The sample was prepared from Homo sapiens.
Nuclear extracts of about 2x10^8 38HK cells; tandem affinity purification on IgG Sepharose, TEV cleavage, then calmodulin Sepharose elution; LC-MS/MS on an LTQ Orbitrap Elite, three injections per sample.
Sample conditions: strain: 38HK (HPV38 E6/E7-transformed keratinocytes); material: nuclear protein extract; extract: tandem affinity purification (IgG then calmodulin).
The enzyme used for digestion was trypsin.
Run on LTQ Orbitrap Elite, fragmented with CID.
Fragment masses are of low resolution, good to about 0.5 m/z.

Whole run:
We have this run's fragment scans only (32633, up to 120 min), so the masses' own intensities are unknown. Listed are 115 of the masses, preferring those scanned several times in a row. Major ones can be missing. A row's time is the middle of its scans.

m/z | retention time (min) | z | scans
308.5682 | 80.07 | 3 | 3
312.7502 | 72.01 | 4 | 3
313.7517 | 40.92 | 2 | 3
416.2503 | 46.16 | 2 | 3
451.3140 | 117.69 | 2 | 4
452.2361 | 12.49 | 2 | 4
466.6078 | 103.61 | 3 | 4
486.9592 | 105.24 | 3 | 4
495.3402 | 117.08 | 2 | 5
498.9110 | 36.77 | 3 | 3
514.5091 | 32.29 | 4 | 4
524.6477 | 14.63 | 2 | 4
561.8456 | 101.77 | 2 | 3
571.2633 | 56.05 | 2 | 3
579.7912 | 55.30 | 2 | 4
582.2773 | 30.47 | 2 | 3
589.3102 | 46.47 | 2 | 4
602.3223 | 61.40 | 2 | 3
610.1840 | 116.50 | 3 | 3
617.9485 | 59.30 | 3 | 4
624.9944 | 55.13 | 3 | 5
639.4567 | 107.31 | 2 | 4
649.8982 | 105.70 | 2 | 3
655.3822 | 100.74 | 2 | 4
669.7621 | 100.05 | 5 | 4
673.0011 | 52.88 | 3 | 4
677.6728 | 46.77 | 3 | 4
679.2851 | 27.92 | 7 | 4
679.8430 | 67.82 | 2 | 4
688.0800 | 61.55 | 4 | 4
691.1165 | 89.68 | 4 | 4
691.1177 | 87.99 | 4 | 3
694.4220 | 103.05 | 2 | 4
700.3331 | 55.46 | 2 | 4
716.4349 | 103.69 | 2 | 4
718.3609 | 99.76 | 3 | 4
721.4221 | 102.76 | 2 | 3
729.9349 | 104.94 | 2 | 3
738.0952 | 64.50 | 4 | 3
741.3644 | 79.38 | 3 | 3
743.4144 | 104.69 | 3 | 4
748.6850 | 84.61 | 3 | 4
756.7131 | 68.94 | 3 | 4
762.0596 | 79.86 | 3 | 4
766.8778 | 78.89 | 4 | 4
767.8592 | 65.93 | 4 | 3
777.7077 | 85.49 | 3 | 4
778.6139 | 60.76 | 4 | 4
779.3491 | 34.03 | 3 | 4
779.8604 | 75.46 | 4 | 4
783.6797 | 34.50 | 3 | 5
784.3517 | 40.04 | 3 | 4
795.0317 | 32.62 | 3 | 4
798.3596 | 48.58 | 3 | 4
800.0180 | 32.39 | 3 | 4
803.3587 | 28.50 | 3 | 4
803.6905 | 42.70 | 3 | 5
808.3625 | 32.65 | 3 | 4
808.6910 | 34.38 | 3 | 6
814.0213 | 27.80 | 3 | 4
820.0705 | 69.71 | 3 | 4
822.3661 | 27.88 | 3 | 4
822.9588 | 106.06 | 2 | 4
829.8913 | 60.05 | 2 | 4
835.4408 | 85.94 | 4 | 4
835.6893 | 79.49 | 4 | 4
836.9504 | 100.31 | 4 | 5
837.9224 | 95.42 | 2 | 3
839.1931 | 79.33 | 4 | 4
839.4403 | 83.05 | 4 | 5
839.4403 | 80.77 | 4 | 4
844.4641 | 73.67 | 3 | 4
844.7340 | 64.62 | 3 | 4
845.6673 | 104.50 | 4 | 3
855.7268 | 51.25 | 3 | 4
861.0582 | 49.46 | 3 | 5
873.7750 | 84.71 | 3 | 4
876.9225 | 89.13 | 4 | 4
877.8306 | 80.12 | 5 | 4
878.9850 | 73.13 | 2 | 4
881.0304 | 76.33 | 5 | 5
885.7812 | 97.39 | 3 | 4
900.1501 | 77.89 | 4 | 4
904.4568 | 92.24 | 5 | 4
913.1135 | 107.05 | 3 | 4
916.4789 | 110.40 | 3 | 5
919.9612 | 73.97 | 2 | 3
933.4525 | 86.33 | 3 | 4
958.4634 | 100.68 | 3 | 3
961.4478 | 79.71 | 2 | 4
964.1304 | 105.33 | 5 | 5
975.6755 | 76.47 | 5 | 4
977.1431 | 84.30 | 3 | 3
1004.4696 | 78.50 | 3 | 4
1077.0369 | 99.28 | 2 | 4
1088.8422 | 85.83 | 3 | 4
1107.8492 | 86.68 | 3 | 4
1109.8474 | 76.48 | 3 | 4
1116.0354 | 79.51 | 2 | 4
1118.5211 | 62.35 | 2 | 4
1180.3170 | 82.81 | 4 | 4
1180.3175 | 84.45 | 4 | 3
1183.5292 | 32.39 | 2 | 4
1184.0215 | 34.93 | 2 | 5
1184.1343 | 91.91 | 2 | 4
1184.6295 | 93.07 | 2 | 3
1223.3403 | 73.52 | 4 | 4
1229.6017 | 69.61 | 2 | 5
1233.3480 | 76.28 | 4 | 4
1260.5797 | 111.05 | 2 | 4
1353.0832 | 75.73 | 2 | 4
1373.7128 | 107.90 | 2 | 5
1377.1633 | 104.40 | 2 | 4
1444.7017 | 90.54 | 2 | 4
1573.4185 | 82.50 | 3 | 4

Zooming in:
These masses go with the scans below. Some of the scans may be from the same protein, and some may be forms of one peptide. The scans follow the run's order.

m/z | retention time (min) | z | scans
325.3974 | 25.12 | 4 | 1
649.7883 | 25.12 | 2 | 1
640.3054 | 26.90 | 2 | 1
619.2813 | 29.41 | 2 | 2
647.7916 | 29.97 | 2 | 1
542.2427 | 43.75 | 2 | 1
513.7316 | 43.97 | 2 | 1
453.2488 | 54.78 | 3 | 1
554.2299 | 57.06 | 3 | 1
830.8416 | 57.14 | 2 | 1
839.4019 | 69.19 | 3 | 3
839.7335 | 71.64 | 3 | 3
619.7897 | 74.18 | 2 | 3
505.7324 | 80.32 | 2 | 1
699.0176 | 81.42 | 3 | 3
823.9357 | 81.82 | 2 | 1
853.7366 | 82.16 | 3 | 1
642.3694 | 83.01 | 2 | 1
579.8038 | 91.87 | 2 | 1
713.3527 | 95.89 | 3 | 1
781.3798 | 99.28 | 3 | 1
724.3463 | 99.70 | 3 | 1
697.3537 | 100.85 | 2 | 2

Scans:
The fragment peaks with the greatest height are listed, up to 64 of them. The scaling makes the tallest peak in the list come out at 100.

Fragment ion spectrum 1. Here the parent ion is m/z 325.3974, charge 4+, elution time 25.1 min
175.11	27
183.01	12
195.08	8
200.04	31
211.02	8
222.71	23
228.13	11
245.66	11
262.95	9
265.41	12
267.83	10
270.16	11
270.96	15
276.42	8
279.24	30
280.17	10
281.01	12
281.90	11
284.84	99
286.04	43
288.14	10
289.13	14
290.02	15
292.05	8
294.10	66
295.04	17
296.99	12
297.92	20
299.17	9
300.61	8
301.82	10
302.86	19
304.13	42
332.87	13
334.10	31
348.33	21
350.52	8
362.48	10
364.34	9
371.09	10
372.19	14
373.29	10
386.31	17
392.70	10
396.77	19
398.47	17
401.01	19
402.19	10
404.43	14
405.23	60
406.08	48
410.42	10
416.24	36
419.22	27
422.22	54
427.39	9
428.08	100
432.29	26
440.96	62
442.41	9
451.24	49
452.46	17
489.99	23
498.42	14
Possible peptides:
- C[Carbamidomethyl]HFIHNADER	99%
Fragment assignments: 175.11 [y1+], 304.13 [y2+], 419.22 [y3+], 428.08 [y7++], 348.33 [b5++], 405.23 [b6++], 440.96 [b7++], 498.42 [b8++]

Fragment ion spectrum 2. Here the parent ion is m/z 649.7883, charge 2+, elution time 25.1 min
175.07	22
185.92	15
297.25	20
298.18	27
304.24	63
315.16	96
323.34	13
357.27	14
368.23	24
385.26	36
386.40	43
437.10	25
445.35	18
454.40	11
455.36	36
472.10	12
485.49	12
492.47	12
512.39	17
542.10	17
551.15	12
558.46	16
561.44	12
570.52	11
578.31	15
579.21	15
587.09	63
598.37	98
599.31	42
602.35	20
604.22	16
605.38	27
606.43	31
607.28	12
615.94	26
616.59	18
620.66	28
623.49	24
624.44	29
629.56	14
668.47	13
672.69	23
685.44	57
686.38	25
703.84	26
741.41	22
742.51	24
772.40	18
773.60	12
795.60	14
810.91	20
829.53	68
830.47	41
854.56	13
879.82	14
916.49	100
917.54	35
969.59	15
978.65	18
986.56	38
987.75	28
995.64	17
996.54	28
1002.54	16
Possible peptides:
- C[Carbamidomethyl]HFIHNADER	90%
Fragment assignments: 175.07 [y1+], 304.24 [y2+], 604.22 [y5+], 741.41 [y6+], 854.56 [y7+], 298.18 [b2+], 445.35 [b3+]

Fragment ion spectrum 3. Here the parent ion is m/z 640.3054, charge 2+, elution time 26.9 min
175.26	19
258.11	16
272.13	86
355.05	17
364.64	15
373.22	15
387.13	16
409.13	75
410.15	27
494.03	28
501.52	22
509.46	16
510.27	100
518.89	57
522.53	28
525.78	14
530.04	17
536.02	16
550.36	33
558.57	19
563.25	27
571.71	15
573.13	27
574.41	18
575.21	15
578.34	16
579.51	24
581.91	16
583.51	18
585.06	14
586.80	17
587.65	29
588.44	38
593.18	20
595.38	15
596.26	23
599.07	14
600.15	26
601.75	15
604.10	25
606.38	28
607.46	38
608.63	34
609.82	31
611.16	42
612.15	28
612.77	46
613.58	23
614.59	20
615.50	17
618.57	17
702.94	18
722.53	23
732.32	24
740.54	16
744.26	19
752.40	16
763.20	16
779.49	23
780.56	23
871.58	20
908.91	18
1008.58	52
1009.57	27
Possible peptides:
- [Carbamidomethyl]-ADQEEQIHPR	55%
- AD[Carbamidomethyl]QEEQIHPR	10%
Fragment assignments for the first candidate: 175.26 [y1+], 272.13 [y2+], 409.13 [y3+], 522.53 [y4+], 779.49 [y6+], 518.89 [y8++], 871.58 [b7+], 1008.58 [b8+], 355.05 [b3-NH3+], 410.15 [y3+ 13C], 1009.57 [b8+ 13C]

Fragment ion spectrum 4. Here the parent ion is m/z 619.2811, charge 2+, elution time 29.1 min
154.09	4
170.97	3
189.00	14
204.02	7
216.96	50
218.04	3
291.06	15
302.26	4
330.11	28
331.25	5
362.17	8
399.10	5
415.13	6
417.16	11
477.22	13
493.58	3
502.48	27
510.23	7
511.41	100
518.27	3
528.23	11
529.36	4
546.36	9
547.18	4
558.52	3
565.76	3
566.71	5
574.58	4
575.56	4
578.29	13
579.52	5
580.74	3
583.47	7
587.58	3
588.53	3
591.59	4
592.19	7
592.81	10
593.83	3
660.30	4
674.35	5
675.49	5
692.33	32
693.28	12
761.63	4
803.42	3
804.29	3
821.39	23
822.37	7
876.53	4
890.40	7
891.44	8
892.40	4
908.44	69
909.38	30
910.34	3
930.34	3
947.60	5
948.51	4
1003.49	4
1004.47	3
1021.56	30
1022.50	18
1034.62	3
Possible peptides:
- SEISENTDASGK	99%
Fragment assignments: 204.02 [y2+], 291.06 [y3+], 362.17 [y4+], 477.22 [y5+], 578.29 [y6+], 692.33 [y7+], 821.39 [y8+], 908.44 [y9+], 1021.56 [y10+], 511.41 [y10++], 216.96 [b2+], 330.11 [b3+], 417.16 [b4+], 546.36 [b5+], 660.30 [b6+], 674.35 [y7-H2O+], 803.42 [y8-H2O+], 804.29 [y8-NH3+], 890.40 [y9-H2O+], 891.44 [y9-NH3+], 1003.49 [y10-H2O+], 502.48 [y10-H2O++], 399.10 [b4-H2O+], 528.23 [b5-H2O+], 930.34 [b9-NH3+], 189.00 [a2+], 302.26 [a3+], 518.27 [a5+], 529.36 [b5-H2O+ 13C], 547.18 [b5+ 13C], 693.28 [y7+ 13C], 822.37 [y8+ 13C], 892.40 [y9-NH3+ 13C], 909.38 [y9+ 13C], 1022.50 [y10+ 13C]

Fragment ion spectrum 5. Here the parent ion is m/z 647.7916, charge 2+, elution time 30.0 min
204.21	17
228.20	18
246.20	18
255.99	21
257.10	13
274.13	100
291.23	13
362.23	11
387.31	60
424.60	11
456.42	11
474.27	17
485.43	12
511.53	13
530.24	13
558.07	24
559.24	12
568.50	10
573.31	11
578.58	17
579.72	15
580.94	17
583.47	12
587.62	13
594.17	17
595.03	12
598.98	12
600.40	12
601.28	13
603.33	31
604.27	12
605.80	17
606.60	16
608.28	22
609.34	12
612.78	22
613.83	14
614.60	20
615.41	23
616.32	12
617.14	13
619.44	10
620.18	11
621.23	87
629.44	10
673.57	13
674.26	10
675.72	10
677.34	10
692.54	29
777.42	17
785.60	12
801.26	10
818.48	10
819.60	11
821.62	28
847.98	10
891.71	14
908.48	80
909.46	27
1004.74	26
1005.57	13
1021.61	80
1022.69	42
Against scan 4, the neutral mass is about 57.02 Da heavier. Recurring here: scan 4's y3+, y4+, y6+, y7+, y8+, y9+, y10+ and y10++. Shifted by that mass: that scan's b2+ to 274.13, b3+ to 387.31, b4+ to 474.27, b5+ to 603.33.
Possible peptides:
- [Carbamidomethyl]-SEISENTDASGK	55%
- SE[Carbamidomethyl]ISENTDASGK	15%
Fragment assignments for the first candidate: 204.21 [y2+], 291.23 [y3+], 362.23 [y4+], 578.58 [y6+], 692.54 [y7+], 821.62 [y8+], 908.48 [y9+], 1021.61 [y10+], 511.53 [y10++], 274.13 [b2+], 387.31 [b3+], 474.27 [b4+], 603.33 [b5+], 818.48 [b7+], 456.42 [b4-H2O+], 246.20 [a2+], 604.27 [b5+ 13C], 909.46 [y9+ 13C], 1022.69 [y10+ 13C]

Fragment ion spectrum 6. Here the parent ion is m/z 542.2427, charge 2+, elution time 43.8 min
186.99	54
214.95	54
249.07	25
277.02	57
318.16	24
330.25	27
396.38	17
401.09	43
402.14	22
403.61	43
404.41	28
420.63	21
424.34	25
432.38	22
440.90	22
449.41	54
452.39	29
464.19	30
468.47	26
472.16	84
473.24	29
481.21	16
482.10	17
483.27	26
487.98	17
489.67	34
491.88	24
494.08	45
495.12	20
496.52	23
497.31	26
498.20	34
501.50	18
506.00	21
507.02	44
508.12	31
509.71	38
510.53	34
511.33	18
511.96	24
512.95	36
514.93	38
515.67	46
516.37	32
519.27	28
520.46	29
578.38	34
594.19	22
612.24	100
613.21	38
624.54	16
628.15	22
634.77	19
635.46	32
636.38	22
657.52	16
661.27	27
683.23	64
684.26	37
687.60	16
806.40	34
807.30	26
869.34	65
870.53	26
Possible peptides:
- DVDAAYM[Carbamidomethyl]NK	55%
- DVDAAYMNK[Carbamidomethyl]	10%
Fragment assignments for the first candidate: 612.24 [y4+], 683.23 [y5+], 869.34 [y7+], 214.95 [b2+], 401.09 [b4+], 472.16 [b5+], 186.99 [a2+], 473.24 [b5+ 13C], 613.21 [y4+ 13C], 684.26 [y5+ 13C], 870.53 [y7+ 13C]

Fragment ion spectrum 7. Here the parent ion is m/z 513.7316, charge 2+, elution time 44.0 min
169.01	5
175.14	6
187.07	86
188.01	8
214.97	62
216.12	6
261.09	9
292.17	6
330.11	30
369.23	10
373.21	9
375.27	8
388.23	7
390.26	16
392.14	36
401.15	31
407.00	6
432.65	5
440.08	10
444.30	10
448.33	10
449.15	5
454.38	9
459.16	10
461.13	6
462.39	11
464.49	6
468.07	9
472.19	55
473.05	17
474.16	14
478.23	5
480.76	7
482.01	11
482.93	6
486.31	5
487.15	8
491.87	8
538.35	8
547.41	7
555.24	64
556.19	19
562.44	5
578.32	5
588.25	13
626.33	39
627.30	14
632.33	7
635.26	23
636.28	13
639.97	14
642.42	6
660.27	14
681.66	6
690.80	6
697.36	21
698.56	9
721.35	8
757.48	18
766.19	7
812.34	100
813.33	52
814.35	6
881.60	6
Possible peptides:
- DVDAAYMNK	99%
Fragment assignments: 261.09 [y2+], 392.14 [y3+], 555.24 [y4+], 626.33 [y5+], 697.36 [y6+], 812.34 [y7+], 214.97 [b2+], 330.11 [b3+], 401.15 [b4+], 472.19 [b5+], 635.26 [b6+], 766.19 [b7+], 187.07 [a2+], 473.05 [b5+ 13C], 556.19 [y4+ 13C], 627.30 [y5+ 13C], 698.56 [y6+ 13C], 813.33 [y7+ 13C]

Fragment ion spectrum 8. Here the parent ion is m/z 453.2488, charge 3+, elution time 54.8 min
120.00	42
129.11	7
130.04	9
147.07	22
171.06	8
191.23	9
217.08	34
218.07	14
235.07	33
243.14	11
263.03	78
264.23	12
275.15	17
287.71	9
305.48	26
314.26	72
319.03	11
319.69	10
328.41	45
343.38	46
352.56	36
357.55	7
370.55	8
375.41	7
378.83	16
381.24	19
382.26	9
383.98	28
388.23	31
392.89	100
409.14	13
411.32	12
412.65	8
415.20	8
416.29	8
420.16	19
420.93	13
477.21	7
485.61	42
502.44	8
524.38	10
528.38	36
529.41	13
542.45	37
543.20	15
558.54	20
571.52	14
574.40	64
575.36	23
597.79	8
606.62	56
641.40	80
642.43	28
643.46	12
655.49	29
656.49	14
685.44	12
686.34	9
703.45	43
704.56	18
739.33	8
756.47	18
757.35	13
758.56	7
Possible peptides:
- NKLEGLEDALQK	99%
Fragment assignments: 147.07 [y1+], 275.15 [y2+], 388.23 [y3+], 574.40 [y5+], 703.45 [y6+], 352.56 [y6++], 409.14 [y7++], 558.54 [y10++], 243.14 [b2+], 655.49 [b6+], 392.89 [b7++], 606.62 [b11++], 524.38 [b5-H2O+], 383.98 [b7-H2O++], 328.41 [b6++ or a3+], 485.61 [b9++ or b4+], 542.45 [b5+ or b10++], 575.36 [y5+ 13C], 656.49 [b6+ 13C], 704.56 [y6+ 13C]

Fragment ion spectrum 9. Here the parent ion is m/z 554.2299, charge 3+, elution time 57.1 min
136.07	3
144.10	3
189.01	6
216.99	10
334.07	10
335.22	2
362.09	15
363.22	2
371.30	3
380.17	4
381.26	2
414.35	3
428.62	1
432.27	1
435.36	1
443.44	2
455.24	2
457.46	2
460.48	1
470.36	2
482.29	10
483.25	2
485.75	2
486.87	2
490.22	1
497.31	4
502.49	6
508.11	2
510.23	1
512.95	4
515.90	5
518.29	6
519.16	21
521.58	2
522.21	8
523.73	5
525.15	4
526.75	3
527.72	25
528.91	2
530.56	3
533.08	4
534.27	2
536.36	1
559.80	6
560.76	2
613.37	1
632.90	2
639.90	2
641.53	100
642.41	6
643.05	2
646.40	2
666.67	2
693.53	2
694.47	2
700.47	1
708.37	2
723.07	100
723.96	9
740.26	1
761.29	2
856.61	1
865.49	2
Possible peptides:
- DTYYDFDAEAADHK	99%
Fragment assignments: 371.30 [y7++], 502.49 [y9++], 559.80 [y10++], 641.53 [y11++], 723.07 [y12++], 482.29 [y12+++], 216.99 [b2+], 380.17 [b3+], 525.15 [b4-H2O+], 189.01 [a2+], 362.09 [b3-H2O+ or y7-H2O++], 136.07 [imm(Y)]

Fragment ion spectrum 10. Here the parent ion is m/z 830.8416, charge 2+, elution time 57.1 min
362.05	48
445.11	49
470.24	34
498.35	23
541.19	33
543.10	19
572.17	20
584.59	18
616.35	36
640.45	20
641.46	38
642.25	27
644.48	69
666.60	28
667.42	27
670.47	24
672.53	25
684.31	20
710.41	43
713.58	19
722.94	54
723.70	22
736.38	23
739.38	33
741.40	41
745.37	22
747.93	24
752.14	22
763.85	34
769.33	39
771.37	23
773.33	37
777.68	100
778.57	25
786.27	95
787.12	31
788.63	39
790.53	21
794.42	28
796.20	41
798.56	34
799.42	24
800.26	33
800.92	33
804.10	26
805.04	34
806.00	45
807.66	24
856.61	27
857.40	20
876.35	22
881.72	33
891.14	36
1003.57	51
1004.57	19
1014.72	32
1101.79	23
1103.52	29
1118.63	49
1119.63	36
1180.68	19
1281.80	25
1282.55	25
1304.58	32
Possible peptides:
- DTYYDFDAEAADHK	99%
Fragment assignments: 470.24 [y4+], 541.19 [y5+], 670.47 [y6+], 741.40 [y7+], 856.61 [y8+], 1003.57 [y9+], 1118.63 [y10+], 1281.80 [y11+], 641.46 [y11++], 722.94 [y12++], 773.33 [y13++], 543.10 [b4+], 1004.57 [y9+ 13C], 1119.63 [y10+ 13C]

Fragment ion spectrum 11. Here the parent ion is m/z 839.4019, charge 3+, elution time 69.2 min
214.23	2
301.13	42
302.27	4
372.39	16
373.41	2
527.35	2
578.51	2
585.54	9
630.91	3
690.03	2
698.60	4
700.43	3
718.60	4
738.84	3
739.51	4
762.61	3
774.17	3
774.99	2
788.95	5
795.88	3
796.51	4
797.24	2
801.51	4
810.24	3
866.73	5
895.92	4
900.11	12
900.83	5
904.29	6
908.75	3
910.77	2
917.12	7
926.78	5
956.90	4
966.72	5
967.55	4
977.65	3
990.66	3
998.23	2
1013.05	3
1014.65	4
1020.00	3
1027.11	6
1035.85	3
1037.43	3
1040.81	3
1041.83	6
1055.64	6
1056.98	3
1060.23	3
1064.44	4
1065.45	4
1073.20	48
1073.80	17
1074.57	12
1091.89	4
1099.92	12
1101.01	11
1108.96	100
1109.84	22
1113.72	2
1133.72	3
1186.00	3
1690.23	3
Possible peptides:
- EEMSQLTGQNSGDVNVEINVAPGK	90%
Fragment assignments: 301.13 [y3+], 372.39 [y4+], 585.54 [y6+], 698.60 [y7+], 926.78 [y9+], 1040.81 [y10+], 900.11 [y18++], 956.90 [y19++], 718.60 [b6+], 966.72 [b18++], 1073.20 [b20++], 1108.96 [b21++], 908.75 [y9-H2O+], 801.51 [b7-H2O+], 1014.65 [b19-H2O++], 1099.92 [b21-H2O++], 373.41 [y4+ 13C]

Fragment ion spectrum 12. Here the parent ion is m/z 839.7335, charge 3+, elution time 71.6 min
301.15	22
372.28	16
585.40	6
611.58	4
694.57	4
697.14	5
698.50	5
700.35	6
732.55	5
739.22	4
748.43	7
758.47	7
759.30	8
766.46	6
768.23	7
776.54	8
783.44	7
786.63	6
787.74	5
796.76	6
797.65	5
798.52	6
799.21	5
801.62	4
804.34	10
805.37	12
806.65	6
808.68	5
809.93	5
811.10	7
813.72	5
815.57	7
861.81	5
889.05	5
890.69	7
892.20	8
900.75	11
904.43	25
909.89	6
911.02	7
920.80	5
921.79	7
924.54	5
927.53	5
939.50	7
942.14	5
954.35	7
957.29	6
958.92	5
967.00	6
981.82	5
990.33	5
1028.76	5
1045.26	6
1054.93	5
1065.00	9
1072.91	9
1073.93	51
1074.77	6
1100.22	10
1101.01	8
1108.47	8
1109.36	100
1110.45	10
Possible peptides:
- EEMSQLTGQNSGDVN[Deamidated]VEINVAPGK	40%
- EEMSQLTGQN[Deamidated]SGDVNVEINVAPGK	15%
- EEMSQLTGQNSGDVNVEINVAPGK via the M+1 peak	10%
- EEMSQLTGQ[Deamidated]NSGDVNVEINVAPGK	10%
Fragment assignments for the first candidate: 301.15 [y3+], 372.28 [y4+], 585.40 [y6+], 698.50 [y7+], 900.75 [y18++], 1073.93 [b20++], 1109.36 [b21++], 1100.22 [b21-H2O++]

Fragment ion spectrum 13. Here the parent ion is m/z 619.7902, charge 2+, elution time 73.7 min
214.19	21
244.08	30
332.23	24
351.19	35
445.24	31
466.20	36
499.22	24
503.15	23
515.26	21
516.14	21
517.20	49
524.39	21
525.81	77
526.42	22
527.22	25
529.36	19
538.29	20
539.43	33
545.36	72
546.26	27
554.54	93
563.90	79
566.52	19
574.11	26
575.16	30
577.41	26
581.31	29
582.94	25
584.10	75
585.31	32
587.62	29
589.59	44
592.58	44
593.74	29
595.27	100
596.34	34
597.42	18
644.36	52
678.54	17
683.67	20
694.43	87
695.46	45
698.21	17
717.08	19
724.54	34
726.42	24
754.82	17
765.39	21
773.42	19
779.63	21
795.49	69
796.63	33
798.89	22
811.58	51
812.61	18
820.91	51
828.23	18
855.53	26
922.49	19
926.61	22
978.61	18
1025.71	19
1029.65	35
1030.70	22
Possible peptides:
- GMQDLVED[Carbamidomethyl]FK	40%
- GMQDLVEDFK[Carbamidomethyl]	30%
Fragment assignments for the first candidate: 466.20 [y3+], 595.27 [y4+], 694.43 [y5+], 922.49 [y7+], 525.81 [y8++], 545.36 [b5+], 644.36 [b6+], 773.42 [b7+], 527.22 [b5-H2O+], 546.26 [b5+ 13C], 596.34 [y4+ 13C], 695.46 [y5+ 13C]

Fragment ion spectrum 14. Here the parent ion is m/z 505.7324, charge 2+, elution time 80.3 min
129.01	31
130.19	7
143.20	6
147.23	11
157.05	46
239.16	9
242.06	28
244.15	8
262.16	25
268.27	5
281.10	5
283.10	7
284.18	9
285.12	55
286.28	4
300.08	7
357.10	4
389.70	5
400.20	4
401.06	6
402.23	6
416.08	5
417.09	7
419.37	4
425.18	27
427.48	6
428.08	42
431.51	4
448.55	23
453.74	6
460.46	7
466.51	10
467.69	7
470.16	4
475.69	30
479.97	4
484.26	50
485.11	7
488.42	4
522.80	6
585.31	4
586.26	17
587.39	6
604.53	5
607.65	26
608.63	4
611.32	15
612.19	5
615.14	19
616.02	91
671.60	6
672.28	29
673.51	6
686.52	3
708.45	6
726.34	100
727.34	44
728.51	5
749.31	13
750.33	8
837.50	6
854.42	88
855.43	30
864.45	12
Possible peptides:
- [Carbamyl]-IQDWYDK	85%
Fragment assignments: 147.23 [y1+], 262.16 [y2+], 425.18 [y3+], 611.32 [y4+], 726.34 [y5+], 854.42 [y6+], 428.08 [y6++], 157.05 [b1+], 285.12 [b2+], 400.20 [b3+], 586.26 [b4+], 749.31 [b5+], 864.45 [b6+], 244.15 [y2-H2O+], 268.27 [b2-NH3+], 129.01 [a1+ or y1-H2O+], 587.39 [b4+ 13C], 612.19 [y4+ 13C], 727.34 [y5+ 13C], 750.33 [b5+ 13C], 855.43 [y6+ 13C]

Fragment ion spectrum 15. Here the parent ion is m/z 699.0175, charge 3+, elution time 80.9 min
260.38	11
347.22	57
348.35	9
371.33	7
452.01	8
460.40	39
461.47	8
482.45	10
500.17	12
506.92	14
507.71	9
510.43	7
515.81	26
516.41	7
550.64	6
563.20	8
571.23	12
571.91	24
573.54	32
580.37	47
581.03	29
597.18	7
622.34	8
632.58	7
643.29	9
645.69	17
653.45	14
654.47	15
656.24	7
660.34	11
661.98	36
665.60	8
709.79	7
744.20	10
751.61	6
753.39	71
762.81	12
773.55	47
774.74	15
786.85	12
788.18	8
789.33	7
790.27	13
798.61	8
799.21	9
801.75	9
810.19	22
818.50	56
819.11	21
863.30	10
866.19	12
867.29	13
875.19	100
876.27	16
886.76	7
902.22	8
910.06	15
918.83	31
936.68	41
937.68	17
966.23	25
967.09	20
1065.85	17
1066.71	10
Possible peptides:
- QEIEC[Carbamidomethyl]QNQEYSLLLSIK	99%
Fragment assignments: 260.38 [y2+], 347.22 [y3+], 460.40 [y4+], 573.54 [y5+], 773.55 [y7+], 936.68 [y8+], 1065.85 [y9+], 654.47 [y11++], 798.61 [y13++], 863.30 [y14++], 371.33 [b3+], 500.17 [b4+], 660.34 [b5+], 515.81 [b8++], 580.37 [b9++], 661.98 [b10++], 818.50 [b13++], 875.19 [b14++], 918.83 [b15++], 643.29 [b5-NH3+], 506.92 [b8-H2O++], 866.19 [b14-H2O++], 966.23 [b16-H2O++], 461.47 [y4+ 13C], 774.74 [y7+ 13C], 937.68 [y8+ 13C], 1066.71 [y9+ 13C]

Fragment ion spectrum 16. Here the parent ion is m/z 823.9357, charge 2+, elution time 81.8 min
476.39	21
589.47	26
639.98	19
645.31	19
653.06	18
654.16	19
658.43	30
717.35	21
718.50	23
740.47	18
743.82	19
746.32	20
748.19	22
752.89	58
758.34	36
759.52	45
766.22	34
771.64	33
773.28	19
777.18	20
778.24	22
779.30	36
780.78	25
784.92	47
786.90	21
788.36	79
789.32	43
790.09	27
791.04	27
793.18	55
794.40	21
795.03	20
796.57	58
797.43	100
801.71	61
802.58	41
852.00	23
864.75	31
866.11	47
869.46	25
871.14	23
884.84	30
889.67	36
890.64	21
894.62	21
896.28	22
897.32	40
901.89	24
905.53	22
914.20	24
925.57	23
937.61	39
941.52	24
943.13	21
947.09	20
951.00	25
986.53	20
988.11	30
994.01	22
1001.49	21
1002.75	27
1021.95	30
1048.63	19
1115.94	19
Possible peptides:
- C[Carbamidomethyl]EELLLTAQLESIK	90%
Fragment assignments: 476.39 [y4+], 589.47 [y5+], 717.35 [y6+], 788.36 [y7+], 889.67 [y8+], 1002.75 [y9+], 645.31 [b5+], 758.34 [b6+], 740.47 [b6-H2O+], 789.32 [y7+ 13C], 890.64 [y8+ 13C]

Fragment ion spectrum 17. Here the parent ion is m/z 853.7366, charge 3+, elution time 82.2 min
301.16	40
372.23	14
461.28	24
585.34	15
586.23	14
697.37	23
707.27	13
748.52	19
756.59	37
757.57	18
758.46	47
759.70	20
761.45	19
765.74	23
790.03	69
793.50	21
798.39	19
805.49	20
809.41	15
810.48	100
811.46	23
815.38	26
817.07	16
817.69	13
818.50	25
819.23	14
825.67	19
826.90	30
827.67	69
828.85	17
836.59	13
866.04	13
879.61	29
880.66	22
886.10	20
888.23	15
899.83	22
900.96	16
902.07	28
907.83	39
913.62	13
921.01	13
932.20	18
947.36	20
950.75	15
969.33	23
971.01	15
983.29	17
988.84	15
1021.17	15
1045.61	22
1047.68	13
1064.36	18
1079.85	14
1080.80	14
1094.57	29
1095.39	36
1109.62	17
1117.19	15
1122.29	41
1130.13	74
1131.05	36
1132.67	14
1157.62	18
Possible peptides:
- [Carbamyl]-EEMSQLTGQNSGDVNVEINVAPGK	35%
Fragment assignments: 301.16 [y3+], 372.23 [y4+], 585.34 [y6+], 827.67 [y8+], 756.59 [y15++], 899.83 [y18++], 1064.36 [y21++], 761.45 [b6+], 817.69 [b15++], 1094.57 [b20++], 809.41 [y8-H2O+], 810.48 [y8-NH3+], 811.46 [y8-NH3+ 13C], 828.85 [y8+ 13C]

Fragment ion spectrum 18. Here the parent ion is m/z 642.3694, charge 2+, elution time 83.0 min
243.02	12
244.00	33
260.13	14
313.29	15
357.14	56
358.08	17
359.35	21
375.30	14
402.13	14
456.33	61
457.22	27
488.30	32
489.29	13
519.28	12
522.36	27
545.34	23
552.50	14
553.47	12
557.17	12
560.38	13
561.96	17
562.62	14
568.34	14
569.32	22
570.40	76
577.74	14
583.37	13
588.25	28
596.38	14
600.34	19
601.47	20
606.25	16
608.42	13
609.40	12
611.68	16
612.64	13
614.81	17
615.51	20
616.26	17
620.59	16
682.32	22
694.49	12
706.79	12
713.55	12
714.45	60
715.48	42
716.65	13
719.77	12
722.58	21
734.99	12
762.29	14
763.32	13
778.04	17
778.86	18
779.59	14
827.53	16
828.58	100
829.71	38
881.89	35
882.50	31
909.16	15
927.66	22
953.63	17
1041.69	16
Possible peptides:
- DQLVLNIEALR	99%
Fragment assignments: 359.35 [y3+], 488.30 [y4+], 601.47 [y5+], 715.48 [y6+], 828.58 [y7+], 927.66 [y8+], 244.00 [b2+], 357.14 [b3+], 456.33 [b4+], 569.32 [b5+], 358.08 [b3+ 13C], 489.29 [y4+ 13C], 716.65 [y6+ 13C], 829.71 [y7+ 13C]

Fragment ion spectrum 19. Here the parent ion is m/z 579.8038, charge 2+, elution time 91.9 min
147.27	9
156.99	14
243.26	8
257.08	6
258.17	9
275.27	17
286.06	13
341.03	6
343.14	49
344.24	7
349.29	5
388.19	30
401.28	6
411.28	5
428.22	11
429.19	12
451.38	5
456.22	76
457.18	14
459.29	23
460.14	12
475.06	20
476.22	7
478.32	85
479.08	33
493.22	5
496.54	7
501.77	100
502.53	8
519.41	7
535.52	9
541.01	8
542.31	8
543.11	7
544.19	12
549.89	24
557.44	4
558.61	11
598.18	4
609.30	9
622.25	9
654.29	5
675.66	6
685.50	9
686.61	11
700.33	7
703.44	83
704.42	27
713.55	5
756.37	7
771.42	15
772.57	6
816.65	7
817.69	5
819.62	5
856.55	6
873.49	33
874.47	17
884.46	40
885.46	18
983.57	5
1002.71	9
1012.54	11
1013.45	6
Relative to scan 8, this peptide measures about 199.13 Da lighter. Recurring here: scan 8's y1+, y2+, y3+ and y6+. Moved by the same mass: scan 8's b6+ to 456.22 (b4+ here).
Possible peptides:
- [Carbamyl]-LEGLEDALQK	90%
Fragment assignments: 147.27 [y1+], 275.27 [y2+], 388.19 [y3+], 459.29 [y4+], 703.44 [y6+], 873.49 [y8+], 501.77 [y9++], 156.99 [b1+], 286.06 [b2+], 343.14 [b3+], 456.22 [b4+], 700.33 [b6+], 771.42 [b7+], 884.46 [b8+], 1012.54 [b9+], 257.08 [y2-H2O+], 428.22 [a4+], 258.17 [a2+ or y2-NH3+], 457.18 [b4+ 13C], 704.42 [y6+ 13C], 772.57 [b7+ 13C], 874.47 [y8+ 13C], 885.46 [b8+ 13C], 1013.45 [b9+ 13C]

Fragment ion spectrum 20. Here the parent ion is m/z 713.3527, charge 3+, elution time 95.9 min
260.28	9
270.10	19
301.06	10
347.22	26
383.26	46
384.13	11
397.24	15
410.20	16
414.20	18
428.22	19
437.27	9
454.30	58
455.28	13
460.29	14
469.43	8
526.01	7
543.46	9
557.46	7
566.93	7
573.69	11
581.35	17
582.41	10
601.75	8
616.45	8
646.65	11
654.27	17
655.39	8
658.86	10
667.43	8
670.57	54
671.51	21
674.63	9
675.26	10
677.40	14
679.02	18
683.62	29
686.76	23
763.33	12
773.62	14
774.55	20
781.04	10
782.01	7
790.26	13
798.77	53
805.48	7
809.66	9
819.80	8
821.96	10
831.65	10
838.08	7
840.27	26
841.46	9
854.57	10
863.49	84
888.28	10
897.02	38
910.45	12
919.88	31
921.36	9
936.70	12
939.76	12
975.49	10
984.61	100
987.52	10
Relative to scan 15, the neutral mass is about 43.01 Da heavier. Recurring here: that scan's y2+, y3+, y4+, y7+, y8+, y11++ and y13++. Shifted by that mass, divided by the ion's charge: that scan's b3+ to 414.20, b9++ to 601.75.
Possible peptides:
- [Carbamyl]-QEIEC[Carbamidomethyl]QNQEYSLLLSIK	80%
Fragment assignments: 260.28 [y2+], 347.22 [y3+], 460.29 [y4+], 773.62 [y7+], 936.70 [y8+], 654.27 [y11++], 798.77 [y13++], 919.88 [y15++], 301.06 [b2+], 414.20 [b3+], 601.75 [b9++]

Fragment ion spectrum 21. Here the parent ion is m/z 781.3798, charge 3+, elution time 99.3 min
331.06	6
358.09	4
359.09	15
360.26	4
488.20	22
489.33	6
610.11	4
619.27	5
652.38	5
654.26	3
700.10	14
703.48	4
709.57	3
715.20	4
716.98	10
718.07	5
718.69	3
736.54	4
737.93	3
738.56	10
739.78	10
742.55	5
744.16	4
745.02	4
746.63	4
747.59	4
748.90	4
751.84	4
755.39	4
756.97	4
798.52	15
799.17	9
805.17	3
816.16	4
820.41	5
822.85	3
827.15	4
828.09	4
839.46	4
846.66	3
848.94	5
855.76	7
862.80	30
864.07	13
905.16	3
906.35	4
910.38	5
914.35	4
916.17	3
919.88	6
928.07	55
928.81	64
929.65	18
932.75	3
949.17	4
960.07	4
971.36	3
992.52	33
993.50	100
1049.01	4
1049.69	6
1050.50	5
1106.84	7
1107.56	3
Possible peptides:
- [Carbamyl]-SDLEMQYETLQEELMALKK	90%
Fragment assignments: 703.48 [y6+], 652.38 [y11++], 716.98 [y12++], 798.52 [y13++], 862.80 [y14++], 928.07 [y15++], 992.52 [y16++], 1049.01 [y17++], 700.10 [y17+++], 359.09 [b3+], 488.20 [b4+], 619.27 [b5+], 910.38 [b7+], 360.26 [b3+ 13C], 489.33 [b4+ 13C]

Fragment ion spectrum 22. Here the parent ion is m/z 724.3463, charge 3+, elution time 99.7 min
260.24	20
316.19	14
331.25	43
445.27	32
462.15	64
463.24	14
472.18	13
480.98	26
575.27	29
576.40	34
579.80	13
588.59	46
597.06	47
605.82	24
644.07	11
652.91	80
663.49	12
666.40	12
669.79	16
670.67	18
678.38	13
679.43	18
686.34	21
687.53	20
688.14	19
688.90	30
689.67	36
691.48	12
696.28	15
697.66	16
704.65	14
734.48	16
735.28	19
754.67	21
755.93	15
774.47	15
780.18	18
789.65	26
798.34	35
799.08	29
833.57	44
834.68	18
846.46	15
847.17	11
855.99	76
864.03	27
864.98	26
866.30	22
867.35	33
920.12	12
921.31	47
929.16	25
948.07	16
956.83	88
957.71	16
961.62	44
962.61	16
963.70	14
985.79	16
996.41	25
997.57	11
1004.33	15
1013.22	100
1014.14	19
Possible peptides:
- SDLEMQYETLQEELMALK	99%
Fragment assignments: 260.24 [y2+], 331.25 [y3+], 462.15 [y4+], 575.27 [y5+], 833.57 [y7+], 961.62 [y8+], 588.59 [y10++], 652.91 [y11++], 798.34 [y13++], 864.03 [y14++], 316.19 [b3+], 445.27 [b4+], 576.40 [b5+], 867.35 [b7+], 996.41 [b8+], 605.82 [b10++], 669.79 [b11++], 921.31 [b15++], 956.83 [b16++], 1013.22 [b17++], 597.06 [b10-H2O++], 686.34 [b6-H2O+ or y6-H2O+], 734.48 [y12++ or b12++], 463.24 [y4+ 13C], 834.68 [y7+ 13C], 962.61 [y8+ 13C], 997.57 [b8+ 13C]

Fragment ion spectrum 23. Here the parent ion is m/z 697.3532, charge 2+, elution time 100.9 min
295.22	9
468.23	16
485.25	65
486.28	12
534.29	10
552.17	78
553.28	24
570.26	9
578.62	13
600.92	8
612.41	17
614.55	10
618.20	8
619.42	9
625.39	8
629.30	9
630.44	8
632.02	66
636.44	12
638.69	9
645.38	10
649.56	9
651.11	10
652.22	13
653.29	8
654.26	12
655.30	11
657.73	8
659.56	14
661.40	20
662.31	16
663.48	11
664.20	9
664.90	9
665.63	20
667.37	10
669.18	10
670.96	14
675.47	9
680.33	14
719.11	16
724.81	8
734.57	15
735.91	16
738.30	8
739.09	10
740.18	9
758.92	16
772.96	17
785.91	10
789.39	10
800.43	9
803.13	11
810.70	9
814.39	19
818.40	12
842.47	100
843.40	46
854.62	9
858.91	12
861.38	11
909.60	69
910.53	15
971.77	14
Possible peptides: unidentified

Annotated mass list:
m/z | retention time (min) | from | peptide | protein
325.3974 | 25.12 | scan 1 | C[Carbamidomethyl]HFIHNADER | ZFP36L2
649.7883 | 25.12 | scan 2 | C[Carbamidomethyl]HFIHNADER | ZFP36L2
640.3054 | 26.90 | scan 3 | [Carbamidomethyl]-ADQEEQIHPR (uncertain) | LIMA1, if the peptide is right
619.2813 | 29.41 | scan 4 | SEISENTDASGK | LIMA1
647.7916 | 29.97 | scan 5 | [Carbamidomethyl]-SEISENTDASGK (uncertain) | LIMA1, if the peptide is right
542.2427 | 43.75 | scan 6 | DVDAAYM[Carbamidomethyl]NK (uncertain) | KRT6A (or a close relative), if the peptide is right
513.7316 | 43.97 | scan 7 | DVDAAYMNK | KRT6A (or a close relative)
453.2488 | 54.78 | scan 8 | NKLEGLEDALQK | KRT6A (or a close relative)
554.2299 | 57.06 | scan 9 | DTYYDFDAEAADHK | SUPT6H
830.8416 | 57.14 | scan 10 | DTYYDFDAEAADHK | SUPT6H
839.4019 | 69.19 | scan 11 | EEMSQLTGQNSGDVNVEINVAPGK | KRT9 (or a close relative)
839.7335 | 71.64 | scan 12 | EEMSQLTGQNSGDVN[Deamidated]VEINVAPGK (only a guess) | KRT9 (or a close relative), if the peptide is right
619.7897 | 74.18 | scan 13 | GMQDLVED[Carbamidomethyl]FK (only a guess) | KRT6A (or a close relative), if the peptide is right
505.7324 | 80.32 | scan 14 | [Carbamyl]-IQDWYDK | KRT9 (or a close relative)
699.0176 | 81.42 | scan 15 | QEIEC[Carbamidomethyl]QNQEYSLLLSIK | KRT9 (or a close relative)
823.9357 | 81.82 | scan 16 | C[Carbamidomethyl]EELLLTAQLESIK | JMY
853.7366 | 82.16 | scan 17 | [Carbamyl]-EEMSQLTGQNSGDVNVEINVAPGK (only a guess) | KRT9 (or a close relative), if the peptide is right
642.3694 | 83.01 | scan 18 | DQLVLNIEALR | PPFIA1
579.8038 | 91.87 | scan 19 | [Carbamyl]-LEGLEDALQK | KRT6A (or a close relative)
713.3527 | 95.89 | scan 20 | [Carbamyl]-QEIEC[Carbamidomethyl]QNQEYSLLLSIK (uncertain) | KRT9 (or a close relative), if the peptide is right
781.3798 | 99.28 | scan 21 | [Carbamyl]-SDLEMQYETLQEELMALKK | KRT9 (or a close relative)
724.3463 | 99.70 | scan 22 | SDLEMQYETLQEELMALK | KRT9 (or a close relative)
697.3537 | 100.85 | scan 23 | unlabelled | -

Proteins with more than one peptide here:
- Scans 7, 8 and 19: 3 peptides of Keratin, type II cytoskeletal 6A (KRT6A, P02538). These scans cover residues 273-281 and 425-436 of its 564 residues. Each could also come from a close relative. Scans 6 and 13 may belong here too.
- Scans 11, 14, 15, 21 and 22: 5 peptides of Keratin, type I cytoskeletal 9 (KRT9, P35527). These scans cover residues 185-191, 272-290, 294-317 and 428-444 of its 623 residues. Scans 12, 17 and 20 may belong here too.